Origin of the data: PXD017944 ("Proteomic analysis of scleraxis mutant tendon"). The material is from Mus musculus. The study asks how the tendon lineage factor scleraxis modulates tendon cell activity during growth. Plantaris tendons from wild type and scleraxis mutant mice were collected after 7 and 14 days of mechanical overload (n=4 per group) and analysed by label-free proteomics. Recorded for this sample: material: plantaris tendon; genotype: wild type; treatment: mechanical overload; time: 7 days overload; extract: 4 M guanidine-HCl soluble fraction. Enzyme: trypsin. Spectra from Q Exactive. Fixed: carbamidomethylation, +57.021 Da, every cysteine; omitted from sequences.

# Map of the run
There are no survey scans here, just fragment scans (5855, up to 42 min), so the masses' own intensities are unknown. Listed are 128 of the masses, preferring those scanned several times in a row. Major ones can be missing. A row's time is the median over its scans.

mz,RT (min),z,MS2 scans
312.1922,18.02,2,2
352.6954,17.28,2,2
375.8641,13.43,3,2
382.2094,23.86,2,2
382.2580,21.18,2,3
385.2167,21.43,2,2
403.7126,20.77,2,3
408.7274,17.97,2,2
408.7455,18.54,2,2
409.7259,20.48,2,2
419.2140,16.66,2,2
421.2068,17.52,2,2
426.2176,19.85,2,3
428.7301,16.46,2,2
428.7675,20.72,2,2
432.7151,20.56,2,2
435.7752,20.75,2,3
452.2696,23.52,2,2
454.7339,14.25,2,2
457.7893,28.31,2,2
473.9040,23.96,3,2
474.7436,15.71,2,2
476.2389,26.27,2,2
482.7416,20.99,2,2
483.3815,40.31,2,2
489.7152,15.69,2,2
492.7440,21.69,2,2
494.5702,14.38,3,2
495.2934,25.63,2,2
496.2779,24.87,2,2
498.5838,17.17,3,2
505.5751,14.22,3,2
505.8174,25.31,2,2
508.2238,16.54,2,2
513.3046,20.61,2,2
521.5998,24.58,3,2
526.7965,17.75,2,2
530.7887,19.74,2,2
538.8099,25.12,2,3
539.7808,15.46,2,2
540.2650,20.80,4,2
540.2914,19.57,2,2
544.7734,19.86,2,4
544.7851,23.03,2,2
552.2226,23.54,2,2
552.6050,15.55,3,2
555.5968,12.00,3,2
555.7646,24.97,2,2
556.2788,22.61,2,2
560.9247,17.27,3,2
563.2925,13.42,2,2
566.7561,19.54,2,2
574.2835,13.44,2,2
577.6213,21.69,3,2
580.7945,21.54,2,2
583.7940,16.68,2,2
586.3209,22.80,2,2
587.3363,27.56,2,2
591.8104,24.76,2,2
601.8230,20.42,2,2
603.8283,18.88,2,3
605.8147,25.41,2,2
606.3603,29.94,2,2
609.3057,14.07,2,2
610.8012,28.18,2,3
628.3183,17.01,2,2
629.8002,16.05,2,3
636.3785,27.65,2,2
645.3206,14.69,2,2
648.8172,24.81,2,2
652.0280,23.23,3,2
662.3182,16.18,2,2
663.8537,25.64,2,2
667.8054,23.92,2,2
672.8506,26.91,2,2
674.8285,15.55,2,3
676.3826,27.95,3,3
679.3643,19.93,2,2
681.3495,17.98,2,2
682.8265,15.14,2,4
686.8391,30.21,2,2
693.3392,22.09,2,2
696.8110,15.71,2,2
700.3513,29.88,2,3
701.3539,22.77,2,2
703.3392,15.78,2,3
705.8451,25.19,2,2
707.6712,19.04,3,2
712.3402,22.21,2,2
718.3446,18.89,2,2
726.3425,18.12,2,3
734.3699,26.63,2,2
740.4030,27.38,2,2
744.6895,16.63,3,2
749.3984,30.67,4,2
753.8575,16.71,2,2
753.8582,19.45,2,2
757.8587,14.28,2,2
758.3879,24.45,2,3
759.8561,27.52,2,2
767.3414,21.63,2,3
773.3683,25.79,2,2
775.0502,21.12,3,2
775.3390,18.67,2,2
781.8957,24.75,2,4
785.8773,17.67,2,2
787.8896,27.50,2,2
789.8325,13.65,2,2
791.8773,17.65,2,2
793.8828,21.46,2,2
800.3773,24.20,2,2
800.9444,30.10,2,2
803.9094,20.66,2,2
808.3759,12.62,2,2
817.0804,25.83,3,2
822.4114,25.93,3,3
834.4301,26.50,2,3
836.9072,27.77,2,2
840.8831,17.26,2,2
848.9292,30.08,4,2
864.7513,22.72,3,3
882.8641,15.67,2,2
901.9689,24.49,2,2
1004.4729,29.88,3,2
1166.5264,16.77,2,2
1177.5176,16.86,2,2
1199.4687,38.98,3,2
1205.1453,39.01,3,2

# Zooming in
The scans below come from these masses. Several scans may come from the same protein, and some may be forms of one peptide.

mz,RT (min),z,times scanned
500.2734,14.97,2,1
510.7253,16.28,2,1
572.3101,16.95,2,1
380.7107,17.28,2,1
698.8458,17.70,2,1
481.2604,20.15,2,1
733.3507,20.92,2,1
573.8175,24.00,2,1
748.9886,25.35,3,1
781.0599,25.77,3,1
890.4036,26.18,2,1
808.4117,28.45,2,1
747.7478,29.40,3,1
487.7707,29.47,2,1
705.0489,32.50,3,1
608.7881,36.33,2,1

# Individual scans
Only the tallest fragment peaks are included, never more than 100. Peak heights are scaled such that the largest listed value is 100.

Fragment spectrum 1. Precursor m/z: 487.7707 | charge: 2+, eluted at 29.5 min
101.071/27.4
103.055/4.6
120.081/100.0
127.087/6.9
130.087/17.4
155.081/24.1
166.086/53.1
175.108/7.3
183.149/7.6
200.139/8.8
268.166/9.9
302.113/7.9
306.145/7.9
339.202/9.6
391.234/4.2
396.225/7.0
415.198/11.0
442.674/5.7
Explained peaks: imm. Q = 101.071; imm. F = 120.081; a2 = 127.087; b2 = 155.081; y1 = 166.086; b3 = 268.166; int PLQ = 339.202; b4 = 396.225
Candidate peptides:
1) GPLQSVQVF 98%

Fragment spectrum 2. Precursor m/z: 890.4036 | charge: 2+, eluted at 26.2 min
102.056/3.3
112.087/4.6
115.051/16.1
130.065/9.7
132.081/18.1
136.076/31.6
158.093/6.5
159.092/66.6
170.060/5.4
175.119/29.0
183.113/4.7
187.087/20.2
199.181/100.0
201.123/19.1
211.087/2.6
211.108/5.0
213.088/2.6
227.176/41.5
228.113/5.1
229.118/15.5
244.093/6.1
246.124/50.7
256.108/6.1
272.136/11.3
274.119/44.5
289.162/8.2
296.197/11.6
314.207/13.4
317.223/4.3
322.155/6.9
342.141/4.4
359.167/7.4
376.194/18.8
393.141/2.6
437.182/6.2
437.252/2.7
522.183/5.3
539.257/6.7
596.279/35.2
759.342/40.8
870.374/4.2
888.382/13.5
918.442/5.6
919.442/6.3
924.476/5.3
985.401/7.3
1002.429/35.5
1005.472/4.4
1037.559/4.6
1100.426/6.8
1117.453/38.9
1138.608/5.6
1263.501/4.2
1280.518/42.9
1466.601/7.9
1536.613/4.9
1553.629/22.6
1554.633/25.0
Explained peaks: imm. E = 102.056; imm. R-17 = 112.087; imm. Y = 136.076; y1-17 = 158.093; imm. W = 159.092; y1 = 175.119; int IS-18 = 183.113; a2 = 199.181; int IS = 201.123; b2 = 227.176; int NE = 244.093; int SW-28 = 246.124; int SW-18 = 256.108; y2-17 = 272.136; int SW = 274.119; y2 = 289.162; b3-18 = 296.197; b3 = 314.207; y3-17 = 359.167; y3 = 376.194; int YDN = 393.141; int SWY = 437.182; int YDNE = 522.183; y4 = 539.257; y5 = 596.279; y6 = 759.342; y7-18 = 870.374; y7 = 888.382; y8-17 = 985.401; y8 = 1002.429; y9-17 = 1100.426; y9 = 1117.453; y10-17 = 1263.501; y10 = 1280.518; y11 = 1466.601; y12-17 = 1536.613; y12 = 1553.629; y12 M+1 = 1554.633
Candidate peptides:
1) LISWYDNEYGYSNR 99%

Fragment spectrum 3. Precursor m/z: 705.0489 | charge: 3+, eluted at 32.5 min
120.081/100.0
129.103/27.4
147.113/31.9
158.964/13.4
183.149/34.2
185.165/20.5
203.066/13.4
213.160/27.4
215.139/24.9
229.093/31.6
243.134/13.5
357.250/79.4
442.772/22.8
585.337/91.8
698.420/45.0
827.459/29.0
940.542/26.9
Explained peaks: imm. F = 120.081; y1-18 = 129.103; y1 = 147.113; int VL-28 = 185.165; b2 = 203.066; int VL = 213.160; int IE-28 = 215.139; int NN = 229.093; int IE = 243.134; y3 = 357.250; y6 = 585.337; y7 = 698.420; y8 = 827.459; y9 = 940.542
Candidate peptides:
1) SDFNGLNNVLVIELGGNPLK 90%

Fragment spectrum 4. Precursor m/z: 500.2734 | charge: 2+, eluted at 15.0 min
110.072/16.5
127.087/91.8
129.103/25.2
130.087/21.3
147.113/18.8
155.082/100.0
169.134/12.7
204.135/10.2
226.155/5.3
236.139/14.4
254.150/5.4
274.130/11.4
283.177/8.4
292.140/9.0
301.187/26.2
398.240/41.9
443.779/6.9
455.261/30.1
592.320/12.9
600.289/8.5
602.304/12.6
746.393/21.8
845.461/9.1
Explained peaks: imm. H = 110.072; a2 = 127.087; y1-18 = 129.103; y1-17 = 130.087; y1 = 147.113; b2 = 155.082; y2 = 204.135; a3 = 226.155; b3-18 = 236.139; b3 = 254.150; y3-18 = 283.177; int GPH = 292.140; y3 = 301.187; y4 = 398.240; y5 = 455.261; y6 = 592.320; b7 = 602.304; y8 = 746.393; y9 = 845.461
Candidate peptides:
1) GPVGPHGPPGK 99%

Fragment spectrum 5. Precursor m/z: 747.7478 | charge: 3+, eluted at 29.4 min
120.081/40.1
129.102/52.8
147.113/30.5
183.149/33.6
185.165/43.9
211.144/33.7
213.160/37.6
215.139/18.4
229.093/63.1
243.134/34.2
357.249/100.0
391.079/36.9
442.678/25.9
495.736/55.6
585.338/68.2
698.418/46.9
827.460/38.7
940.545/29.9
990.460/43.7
Against scan 3, the neutral mass is about 128.10 Da heavier. Shared peaks include scan 3's y1, y3, y6, y7, y8 and y9.
Explained peaks: imm. F = 120.081; y1-18 = 129.102; y1 = 147.113; int PL-28 = 183.149; int VL-28 = 185.165; int PL = 211.144; int VL = 213.160; int IE-28 = 215.139; int NN = 229.093; int IE = 243.134; y3 = 357.249; b9^2 = 495.736; y6 = 585.338; y7 = 698.418; y8 = 827.460; y9 = 940.545; b9 = 990.460
Candidate peptides:
1) KSDFNGLNNVLVIELGGNPLK 90%

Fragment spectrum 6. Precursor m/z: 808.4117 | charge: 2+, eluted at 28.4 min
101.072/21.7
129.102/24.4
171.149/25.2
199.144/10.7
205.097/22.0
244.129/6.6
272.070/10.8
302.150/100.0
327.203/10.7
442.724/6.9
Explained peaks: imm. Q = 101.072; a2 = 171.149; b2 = 199.144; y1 = 205.097; int DK = 244.129; y2 = 302.150; b3 = 327.203
Candidate peptides:
1) VVQCSDLGLDKVPW 85%

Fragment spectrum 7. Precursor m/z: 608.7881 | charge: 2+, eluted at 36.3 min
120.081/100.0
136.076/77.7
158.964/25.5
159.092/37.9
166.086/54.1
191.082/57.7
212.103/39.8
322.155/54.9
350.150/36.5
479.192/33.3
Explained peaks: imm. F = 120.081; imm. Y = 136.076; imm. W = 159.092; y1 = 166.086; int PN = 212.103; a2 = 322.155; b2 = 350.150; b3 = 479.192
Candidate peptides:
1) YWEIFPNTF 65%

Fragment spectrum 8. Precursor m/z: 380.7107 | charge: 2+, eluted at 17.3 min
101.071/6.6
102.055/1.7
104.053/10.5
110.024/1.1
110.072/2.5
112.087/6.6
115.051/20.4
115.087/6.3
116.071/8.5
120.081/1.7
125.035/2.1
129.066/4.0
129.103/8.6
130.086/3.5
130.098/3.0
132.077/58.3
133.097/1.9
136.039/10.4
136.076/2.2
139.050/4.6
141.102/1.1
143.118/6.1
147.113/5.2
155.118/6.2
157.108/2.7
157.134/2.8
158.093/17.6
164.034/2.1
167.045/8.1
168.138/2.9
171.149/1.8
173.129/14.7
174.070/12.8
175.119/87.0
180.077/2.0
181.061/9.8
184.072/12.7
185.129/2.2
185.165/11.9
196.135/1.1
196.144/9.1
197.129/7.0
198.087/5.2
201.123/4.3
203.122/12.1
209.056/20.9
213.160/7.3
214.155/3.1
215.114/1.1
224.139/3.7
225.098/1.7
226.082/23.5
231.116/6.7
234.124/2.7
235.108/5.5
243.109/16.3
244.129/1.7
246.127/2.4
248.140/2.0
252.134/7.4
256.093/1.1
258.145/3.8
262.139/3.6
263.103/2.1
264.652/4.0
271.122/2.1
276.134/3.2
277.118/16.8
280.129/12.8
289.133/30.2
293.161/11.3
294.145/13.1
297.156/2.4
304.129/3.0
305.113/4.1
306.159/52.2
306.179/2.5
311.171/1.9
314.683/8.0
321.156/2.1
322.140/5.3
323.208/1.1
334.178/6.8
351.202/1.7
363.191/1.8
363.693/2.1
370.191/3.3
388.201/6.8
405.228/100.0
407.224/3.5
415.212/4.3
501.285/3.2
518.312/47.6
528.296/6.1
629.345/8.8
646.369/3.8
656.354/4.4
Explained peaks: imm. M = 104.053; imm. R-17 = 112.087; y1-18 = 157.108; y1-17 = 158.093; y1 = 175.119; y2-17 = 289.133; y2 = 306.159; y3-17 = 388.201; y3 = 405.228; y6-17 = 629.345; y6 = 646.369
Candidate peptides:
1) NLGAVMR 85%

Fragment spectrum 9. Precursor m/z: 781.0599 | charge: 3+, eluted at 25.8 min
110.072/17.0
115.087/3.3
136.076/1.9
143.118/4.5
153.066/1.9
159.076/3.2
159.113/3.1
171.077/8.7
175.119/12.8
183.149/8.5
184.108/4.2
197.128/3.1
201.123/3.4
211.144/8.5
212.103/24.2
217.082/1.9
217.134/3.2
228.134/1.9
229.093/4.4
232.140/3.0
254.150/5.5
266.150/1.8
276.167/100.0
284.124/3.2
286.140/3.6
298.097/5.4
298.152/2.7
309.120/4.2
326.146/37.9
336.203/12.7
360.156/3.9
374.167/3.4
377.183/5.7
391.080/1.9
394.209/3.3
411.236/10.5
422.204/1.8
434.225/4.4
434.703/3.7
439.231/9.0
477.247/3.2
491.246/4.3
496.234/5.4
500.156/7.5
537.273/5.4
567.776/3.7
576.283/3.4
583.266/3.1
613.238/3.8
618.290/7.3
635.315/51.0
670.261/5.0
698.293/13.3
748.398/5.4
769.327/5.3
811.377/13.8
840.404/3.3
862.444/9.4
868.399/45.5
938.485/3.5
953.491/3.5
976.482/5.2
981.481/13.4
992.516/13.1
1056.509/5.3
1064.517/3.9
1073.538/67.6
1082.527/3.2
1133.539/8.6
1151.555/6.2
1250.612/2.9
Explained peaks: imm. H = 110.072; y1 = 175.119; int IP-28 = 183.149; int PN-28 = 184.108; int VP = 197.128; int IP = 211.144; int PN = 212.103; int DT = 217.082; int NI = 228.134; int NN = 229.093; y2 = 276.167; int DLG = 286.140; int HC = 298.097; int PNN = 326.146; b3 = 336.203; int PFD = 360.156; y3-17 = 374.167; b8^2 = 434.703; int PNNI = 439.231; b9^2 = 491.246; b4 = 496.234; int HCSD = 500.156; y9^2 = 537.273; b11-18^2 = 576.283; b5 = 583.266; y5-17 = 618.290; y5 = 635.315; b6 = 698.293; y6 = 748.398; b7 = 811.377; a8 = 840.404; y7 = 862.444; b8 = 868.399; a9 = 953.491; y8 = 976.482; b9 = 981.481; y9-17 = 1056.509; b10-18 = 1064.517; y9 = 1073.538; b10 = 1082.527; b11-18 = 1151.555; b12-18 = 1250.612
Candidate peptides:
1) VVHCSDLGLTSVPNNIPFDTR 99%

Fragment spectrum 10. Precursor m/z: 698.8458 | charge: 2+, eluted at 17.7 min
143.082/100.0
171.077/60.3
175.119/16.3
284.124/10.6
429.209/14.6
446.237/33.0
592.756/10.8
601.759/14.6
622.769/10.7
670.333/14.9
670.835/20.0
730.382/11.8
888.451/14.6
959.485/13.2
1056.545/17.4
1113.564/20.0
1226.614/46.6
Explained peaks: a2 = 143.082; b2 = 171.077; y1 = 175.119; b3 = 284.124; y4-17 = 429.209; y4 = 446.237; y14^2 = 670.333; y14^2 M+1 = 670.835; y7 = 730.382; y9 = 888.451; y10 = 959.485; y11 = 1056.545; y12 = 1113.564; y13 = 1226.614
Candidate peptides:
1) GP[Oxidation]P[Oxidation]GPAGTNGIP[Oxidation]GTR 75%

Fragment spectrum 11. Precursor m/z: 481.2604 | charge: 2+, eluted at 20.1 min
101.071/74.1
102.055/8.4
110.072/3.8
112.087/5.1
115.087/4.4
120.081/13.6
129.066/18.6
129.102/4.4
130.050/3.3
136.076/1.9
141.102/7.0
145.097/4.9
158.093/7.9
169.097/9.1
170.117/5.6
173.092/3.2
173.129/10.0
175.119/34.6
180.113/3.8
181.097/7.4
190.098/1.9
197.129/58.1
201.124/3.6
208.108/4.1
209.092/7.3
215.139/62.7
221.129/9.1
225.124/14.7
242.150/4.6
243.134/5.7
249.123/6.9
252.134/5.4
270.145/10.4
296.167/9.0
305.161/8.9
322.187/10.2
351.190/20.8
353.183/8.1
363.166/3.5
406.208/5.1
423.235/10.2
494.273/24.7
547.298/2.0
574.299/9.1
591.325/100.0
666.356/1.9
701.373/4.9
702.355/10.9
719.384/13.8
Explained peaks: imm. Q = 101.071; a1 = 102.055; imm. R-17 = 112.087; imm. F = 120.081; int PA-28 = 141.102; int AT-28 = 145.097; y1-17 = 158.093; int PA = 169.097; int AT = 173.092; y1 = 175.119; a2 = 215.139; int TF-28 = 221.129; b2-18 = 225.124; int IQ = 242.150; b2 = 243.134; int TF = 249.123; int PAT-18 = 252.134; int PAT = 270.145; y5^2 = 296.167; y2-17 = 305.161; y2 = 322.187; y6-18^2 = 351.190; b3-18 = 353.183; y3-17 = 406.208; y3 = 423.235; y4 = 494.273; y5-17 = 574.299; y5 = 591.325; y6-18 = 701.373; y6-17 = 702.355; y6 = 719.384
Candidate peptides:
1) EIQPATFR 99%

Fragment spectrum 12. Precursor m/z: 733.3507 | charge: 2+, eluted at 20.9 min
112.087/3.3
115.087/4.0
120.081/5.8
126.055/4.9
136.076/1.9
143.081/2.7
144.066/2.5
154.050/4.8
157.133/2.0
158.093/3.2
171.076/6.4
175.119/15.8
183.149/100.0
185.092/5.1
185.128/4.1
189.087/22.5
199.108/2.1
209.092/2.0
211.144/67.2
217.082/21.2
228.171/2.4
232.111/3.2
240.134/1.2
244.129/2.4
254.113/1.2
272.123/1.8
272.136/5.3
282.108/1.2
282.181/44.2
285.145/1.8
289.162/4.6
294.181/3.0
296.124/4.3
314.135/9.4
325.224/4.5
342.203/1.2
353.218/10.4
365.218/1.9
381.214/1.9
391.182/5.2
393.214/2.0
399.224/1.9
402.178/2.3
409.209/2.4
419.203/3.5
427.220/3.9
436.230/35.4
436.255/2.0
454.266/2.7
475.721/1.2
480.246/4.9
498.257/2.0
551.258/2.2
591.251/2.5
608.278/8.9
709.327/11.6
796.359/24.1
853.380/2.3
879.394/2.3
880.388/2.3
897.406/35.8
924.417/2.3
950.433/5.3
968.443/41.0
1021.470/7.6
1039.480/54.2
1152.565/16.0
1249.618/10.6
Explained peaks: imm. R-17 = 112.087; int AA-28 = 115.087; imm. F = 120.081; int AA = 143.081; int LA-28 = 157.133; y1-17 = 158.093; y1 = 175.119; int PL-28 = 183.149; int LA = 185.128; a2 = 189.087; int PL = 211.144; b2 = 217.082; int AAT = 244.129; y2-17 = 272.136; int PLA = 282.181; y2 = 289.162; b3-18 = 296.124; b3 = 314.135; int PLAA = 353.218; a4 = 399.224; b4-18 = 409.209; y3-17 = 419.203; b4 = 427.220; y3 = 436.230; int PLAAT = 454.266; y9-18^2 = 475.721; b5-18 = 480.246; b5 = 498.257; y4 = 551.258; y5-17 = 591.251; y5 = 608.278; y6 = 709.327; y7 = 796.359; y8-18 = 879.394; y8-17 = 880.388; y8 = 897.406; y9-18 = 950.433; y9 = 968.443; y10-18 = 1021.470; y10 = 1039.480; y11 = 1152.565; y12 = 1249.618
Candidate peptides:
1) SEPLAATSTGDFNR 99%

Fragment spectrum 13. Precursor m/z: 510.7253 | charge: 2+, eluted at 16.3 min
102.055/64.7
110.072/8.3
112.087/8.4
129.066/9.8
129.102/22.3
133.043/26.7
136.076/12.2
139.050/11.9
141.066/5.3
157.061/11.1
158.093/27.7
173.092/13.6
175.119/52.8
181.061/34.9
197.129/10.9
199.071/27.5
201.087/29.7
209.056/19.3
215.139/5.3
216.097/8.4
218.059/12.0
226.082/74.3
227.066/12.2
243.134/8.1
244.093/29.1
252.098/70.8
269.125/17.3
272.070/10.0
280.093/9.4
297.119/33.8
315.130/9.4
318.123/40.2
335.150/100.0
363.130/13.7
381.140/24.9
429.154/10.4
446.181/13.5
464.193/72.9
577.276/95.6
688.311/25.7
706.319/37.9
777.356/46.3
Explained peaks: a1 = 102.055; imm. R-17 = 112.087; imm. C(cam) = 133.043; y1-17 = 158.093; int AE-28 = 173.092; y1 = 175.119; int AE = 201.087; int EL-28 = 215.139; a2 = 216.097; b2-18 = 226.082; b2-17 = 227.066; int EL = 243.134; b2 = 244.093; b3-18 = 297.119; b3 = 315.130; y2-17 = 318.123; y2 = 335.150; y3-18 = 446.181; y3 = 464.193; y4 = 577.276; y5-18 = 688.311; y5 = 706.319; y6 = 777.356
Candidate peptides:
1) ENAELECR 99%

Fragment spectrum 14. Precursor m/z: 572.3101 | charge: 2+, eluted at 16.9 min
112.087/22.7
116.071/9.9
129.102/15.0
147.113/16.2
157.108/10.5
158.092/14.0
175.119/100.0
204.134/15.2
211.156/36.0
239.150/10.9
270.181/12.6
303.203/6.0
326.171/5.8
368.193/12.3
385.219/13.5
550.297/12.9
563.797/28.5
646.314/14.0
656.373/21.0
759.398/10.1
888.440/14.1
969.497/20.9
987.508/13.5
Explained peaks: imm. R-17 = 112.087; y1-18 = 157.108; y1-17 = 158.092; y1 = 175.119; b2-17 = 239.150; b3-17 = 368.193; b3 = 385.219; precursor-17^2 = 563.797; y6 = 759.398; y7 = 888.440; b8 = 969.497; y8 = 987.508
Candidate peptides:
1) RVEEQ[Deamidated]VNLR 85%
2) RVEEQVN[Deamidated]LR 10%
The site of the modification is ambiguous.

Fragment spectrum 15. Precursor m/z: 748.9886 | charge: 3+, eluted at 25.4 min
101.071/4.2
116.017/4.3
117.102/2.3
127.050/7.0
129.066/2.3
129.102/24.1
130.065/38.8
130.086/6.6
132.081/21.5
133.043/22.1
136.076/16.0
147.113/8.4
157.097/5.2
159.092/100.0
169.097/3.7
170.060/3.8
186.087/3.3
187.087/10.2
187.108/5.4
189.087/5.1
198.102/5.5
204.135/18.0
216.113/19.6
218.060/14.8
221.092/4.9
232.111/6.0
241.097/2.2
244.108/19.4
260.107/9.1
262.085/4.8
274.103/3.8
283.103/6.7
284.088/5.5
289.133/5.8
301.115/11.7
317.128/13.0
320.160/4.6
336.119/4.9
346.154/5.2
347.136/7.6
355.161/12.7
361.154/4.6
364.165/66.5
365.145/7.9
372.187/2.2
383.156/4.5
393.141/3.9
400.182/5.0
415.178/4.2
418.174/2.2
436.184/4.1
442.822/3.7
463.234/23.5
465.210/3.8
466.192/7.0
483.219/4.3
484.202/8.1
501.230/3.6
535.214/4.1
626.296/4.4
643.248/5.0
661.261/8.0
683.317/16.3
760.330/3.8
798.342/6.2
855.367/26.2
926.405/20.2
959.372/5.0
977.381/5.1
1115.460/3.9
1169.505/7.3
Explained peaks: a1 = 101.071; int AG = 129.066; y1-18 = 129.102; y1-17 = 130.086; imm. C(cam) = 133.043; imm. Y = 136.076; y1 = 147.113; int GV = 157.097; imm. W = 159.092; b2 = 186.087; y2-17 = 187.108; y2 = 204.135; int GW-28 = 216.113; int CG = 218.060; int GY = 221.092; int CV-28 = 232.111; int GW = 244.108; int CV = 260.107; int TC = 262.085; b3-18 = 283.103; b3-17 = 284.088; b3 = 301.115; int VCG = 317.128; int GYV = 320.160; int DGY = 336.119; y3-18 = 346.154; y3-17 = 347.136; int VTC = 361.154; y3 = 364.165; a4 = 372.187; b4-17 = 383.156; int GDGY = 393.141; b4 = 400.182; y4 = 463.234; b5-18 = 483.219; b5-17 = 484.202; b5 = 501.230; y5 = 626.296; b6-18 = 643.248; b6 = 661.261; y6 = 683.317; b7 = 760.330; y7 = 798.342; y8 = 855.367; y9 = 926.405; b9-18 = 959.372; b9 = 977.381; b11-18 = 1115.460; y11 = 1169.505
Candidate peptides:
1) QGDVTCVCGVGWAGDGYVCGK 99%

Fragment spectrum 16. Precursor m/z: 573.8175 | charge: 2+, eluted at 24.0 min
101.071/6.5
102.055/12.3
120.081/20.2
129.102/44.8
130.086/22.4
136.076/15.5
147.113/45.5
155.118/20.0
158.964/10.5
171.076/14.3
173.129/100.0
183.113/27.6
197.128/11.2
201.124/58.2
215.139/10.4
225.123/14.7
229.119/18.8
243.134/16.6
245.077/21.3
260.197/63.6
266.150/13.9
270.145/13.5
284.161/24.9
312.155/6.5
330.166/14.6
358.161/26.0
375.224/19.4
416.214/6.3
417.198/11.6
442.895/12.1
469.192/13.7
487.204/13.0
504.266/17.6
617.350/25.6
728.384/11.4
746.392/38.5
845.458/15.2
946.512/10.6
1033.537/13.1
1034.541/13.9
Explained peaks: imm. E = 102.055; y1-18 = 129.102; y1-17 = 130.086; y1 = 147.113; a2 = 173.129; b2-18 = 183.113; b2 = 201.124; int EL-28 = 215.139; int EL-18 = 225.123; int VE = 229.119; int EL = 243.134; int ED = 245.077; y2 = 260.197; b3-18 = 284.161; int TVE-18 = 312.155; int TVE = 330.166; int LED = 358.161; y3 = 375.224; int STVE = 417.198; int ELED = 487.204; y4 = 504.266; y5 = 617.350; y6-18 = 728.384; y6 = 746.392; y7 = 845.458; y8 = 946.512; y9 = 1033.537; y9 M+1 = 1034.541
Candidate peptides:
1) ISTVELEDLK 99%

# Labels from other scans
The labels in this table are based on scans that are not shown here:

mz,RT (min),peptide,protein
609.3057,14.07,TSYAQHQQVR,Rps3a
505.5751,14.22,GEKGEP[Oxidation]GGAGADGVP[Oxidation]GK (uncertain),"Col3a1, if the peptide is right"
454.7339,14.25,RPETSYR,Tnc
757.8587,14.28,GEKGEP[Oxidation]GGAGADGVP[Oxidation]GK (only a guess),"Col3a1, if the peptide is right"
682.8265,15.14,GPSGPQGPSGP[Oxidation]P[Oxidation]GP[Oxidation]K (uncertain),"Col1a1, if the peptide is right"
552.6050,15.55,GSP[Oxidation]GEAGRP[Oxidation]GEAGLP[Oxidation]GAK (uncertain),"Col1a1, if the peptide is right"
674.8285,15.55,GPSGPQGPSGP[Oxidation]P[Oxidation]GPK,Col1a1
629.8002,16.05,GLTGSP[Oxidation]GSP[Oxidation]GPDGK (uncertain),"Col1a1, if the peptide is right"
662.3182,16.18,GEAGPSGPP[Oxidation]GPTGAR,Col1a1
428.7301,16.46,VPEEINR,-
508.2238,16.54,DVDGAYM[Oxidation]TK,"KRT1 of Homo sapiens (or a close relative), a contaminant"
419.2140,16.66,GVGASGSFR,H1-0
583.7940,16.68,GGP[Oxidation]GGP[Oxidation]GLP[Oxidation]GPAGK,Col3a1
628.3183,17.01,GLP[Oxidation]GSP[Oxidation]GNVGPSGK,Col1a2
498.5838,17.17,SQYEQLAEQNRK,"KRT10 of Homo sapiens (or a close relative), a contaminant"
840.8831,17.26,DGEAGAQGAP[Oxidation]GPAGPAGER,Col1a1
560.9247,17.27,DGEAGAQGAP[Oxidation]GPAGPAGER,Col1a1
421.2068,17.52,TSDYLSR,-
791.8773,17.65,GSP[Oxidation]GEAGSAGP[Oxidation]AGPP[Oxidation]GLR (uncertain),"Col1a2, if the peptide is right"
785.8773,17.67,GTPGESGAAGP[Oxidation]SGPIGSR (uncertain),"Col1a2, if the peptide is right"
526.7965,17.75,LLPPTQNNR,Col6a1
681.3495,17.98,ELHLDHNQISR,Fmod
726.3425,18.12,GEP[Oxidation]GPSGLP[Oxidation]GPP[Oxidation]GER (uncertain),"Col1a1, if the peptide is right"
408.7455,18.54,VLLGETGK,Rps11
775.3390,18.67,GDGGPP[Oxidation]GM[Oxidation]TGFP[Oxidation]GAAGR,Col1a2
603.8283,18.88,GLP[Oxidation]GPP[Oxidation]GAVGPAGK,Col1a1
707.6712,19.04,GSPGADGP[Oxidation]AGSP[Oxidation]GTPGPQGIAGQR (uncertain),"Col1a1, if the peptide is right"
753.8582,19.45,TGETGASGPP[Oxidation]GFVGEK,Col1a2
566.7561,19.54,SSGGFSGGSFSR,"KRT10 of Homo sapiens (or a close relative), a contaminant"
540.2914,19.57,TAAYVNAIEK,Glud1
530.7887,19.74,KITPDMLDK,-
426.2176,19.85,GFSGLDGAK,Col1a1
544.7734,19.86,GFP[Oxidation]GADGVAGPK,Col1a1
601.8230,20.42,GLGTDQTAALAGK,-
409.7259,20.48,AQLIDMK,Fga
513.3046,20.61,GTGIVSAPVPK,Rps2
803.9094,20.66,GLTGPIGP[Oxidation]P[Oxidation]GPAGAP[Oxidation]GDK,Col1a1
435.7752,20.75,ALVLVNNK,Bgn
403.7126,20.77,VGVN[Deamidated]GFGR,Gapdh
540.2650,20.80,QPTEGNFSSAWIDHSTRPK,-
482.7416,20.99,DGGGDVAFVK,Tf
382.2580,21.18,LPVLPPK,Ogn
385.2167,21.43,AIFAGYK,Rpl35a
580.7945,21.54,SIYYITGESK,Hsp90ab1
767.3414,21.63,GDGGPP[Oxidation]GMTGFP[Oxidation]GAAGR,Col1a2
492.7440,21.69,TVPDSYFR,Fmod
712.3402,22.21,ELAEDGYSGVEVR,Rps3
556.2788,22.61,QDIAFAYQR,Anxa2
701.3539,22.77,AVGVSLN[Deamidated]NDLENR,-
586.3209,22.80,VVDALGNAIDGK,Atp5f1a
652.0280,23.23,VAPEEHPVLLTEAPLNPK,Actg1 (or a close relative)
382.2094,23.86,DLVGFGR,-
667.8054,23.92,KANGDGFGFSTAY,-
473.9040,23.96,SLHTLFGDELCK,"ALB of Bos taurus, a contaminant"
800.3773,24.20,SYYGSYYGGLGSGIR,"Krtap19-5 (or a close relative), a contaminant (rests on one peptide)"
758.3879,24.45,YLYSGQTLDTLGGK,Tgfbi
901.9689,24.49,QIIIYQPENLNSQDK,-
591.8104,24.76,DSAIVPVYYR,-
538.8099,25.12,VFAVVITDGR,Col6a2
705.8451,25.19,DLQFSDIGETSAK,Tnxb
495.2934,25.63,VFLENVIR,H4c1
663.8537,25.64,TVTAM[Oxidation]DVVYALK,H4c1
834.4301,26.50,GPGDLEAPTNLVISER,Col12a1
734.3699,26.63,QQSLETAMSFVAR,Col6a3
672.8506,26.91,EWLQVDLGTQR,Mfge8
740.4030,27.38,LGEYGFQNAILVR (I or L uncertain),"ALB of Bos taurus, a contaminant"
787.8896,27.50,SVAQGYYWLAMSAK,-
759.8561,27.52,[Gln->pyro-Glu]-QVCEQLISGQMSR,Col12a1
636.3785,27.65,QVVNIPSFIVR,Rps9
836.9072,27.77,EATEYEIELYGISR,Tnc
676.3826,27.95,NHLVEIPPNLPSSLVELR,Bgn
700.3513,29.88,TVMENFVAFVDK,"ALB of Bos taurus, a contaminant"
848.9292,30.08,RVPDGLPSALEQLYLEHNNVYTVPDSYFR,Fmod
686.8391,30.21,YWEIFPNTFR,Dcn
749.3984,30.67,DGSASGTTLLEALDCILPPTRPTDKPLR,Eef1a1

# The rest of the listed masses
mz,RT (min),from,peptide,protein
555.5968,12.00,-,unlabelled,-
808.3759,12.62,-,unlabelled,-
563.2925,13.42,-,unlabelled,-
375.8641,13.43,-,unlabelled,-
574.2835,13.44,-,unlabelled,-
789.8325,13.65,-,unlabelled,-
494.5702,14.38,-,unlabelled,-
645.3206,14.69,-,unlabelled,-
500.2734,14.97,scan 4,GPVGPHGPPGK,Col3a1
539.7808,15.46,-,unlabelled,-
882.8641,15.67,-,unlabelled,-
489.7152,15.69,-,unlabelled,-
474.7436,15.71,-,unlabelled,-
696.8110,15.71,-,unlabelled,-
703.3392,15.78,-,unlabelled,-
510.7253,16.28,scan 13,ENAELECR,"Krt31 (or a close relative), a contaminant"
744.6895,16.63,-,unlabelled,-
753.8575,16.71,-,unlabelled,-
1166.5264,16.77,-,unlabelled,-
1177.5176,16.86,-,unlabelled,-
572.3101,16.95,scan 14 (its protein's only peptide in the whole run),RVEEQ[Deamidated]VNLR (site uncertain),Sptb (rests on one peptide)
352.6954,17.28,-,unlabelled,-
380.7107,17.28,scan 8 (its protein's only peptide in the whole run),NLGAVMR,Mrm1 (rests on one peptide)
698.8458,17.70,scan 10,GP[Oxidation]P[Oxidation]GPAGTNGIP[Oxidation]GTR (uncertain),"Col3a1, if the peptide is right"
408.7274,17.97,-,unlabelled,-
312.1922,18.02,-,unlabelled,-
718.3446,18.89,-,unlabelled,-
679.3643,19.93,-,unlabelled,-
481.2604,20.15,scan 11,EIQPATFR,Aspn
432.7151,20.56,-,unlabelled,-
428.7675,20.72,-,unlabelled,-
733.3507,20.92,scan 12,SEPLAATSTGDFNR,Thbs4
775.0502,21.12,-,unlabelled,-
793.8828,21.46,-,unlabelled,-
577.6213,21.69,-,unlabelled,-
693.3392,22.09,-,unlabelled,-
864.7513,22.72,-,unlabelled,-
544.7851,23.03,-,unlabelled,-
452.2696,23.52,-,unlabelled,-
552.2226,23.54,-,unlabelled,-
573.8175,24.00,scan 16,ISTVELEDLK,Aspn
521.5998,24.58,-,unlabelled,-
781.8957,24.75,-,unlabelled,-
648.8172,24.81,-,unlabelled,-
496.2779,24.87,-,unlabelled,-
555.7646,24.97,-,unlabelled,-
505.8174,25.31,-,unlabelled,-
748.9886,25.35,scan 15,QGDVTCVCGVGWAGDGYVCGK,Thbs4
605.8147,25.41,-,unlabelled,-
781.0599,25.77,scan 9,VVHCSDLGLTSVPNNIPFDTR,Aspn
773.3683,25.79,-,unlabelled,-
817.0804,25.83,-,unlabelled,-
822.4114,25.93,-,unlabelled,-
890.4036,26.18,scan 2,LISWYDNEYGYSNR,Gapdh
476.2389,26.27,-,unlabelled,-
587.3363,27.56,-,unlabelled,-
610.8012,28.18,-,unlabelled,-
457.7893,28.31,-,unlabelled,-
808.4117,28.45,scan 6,VVQCSDLGLDKVPW,Dcn
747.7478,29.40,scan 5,KSDFNGLNNVLVIELGGNPLK,Dcn
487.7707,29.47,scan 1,GPLQSVQVF,Rps16
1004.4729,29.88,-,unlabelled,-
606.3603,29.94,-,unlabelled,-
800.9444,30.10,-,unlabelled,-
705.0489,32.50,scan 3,SDFNGLNNVLVIELGGNPLK,Dcn
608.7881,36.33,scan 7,YWEIFPNTF (uncertain),"Dcn, if the peptide is right"
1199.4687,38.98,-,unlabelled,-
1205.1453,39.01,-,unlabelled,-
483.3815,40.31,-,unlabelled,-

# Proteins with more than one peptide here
- Scans 3, 5 and 6: 3 peptides of Decorin (Dcn, P28654). These scans cover residues 59-72 and 162-182 of its 354 residues. Scan 7 may belong here too.
- Scans 9, 11 and 16: 3 peptides of Asporin (Aspn, Q99MQ4). These scans cover residues 78-98, 246-255 and 351-358 of its 373 residues.
- Scans 12 and 15: 2 peptides of Thrombospondin-4 (Thbs4, Q9Z1T2). These scans cover residues 210-223 and 445-465 of its 963 residues.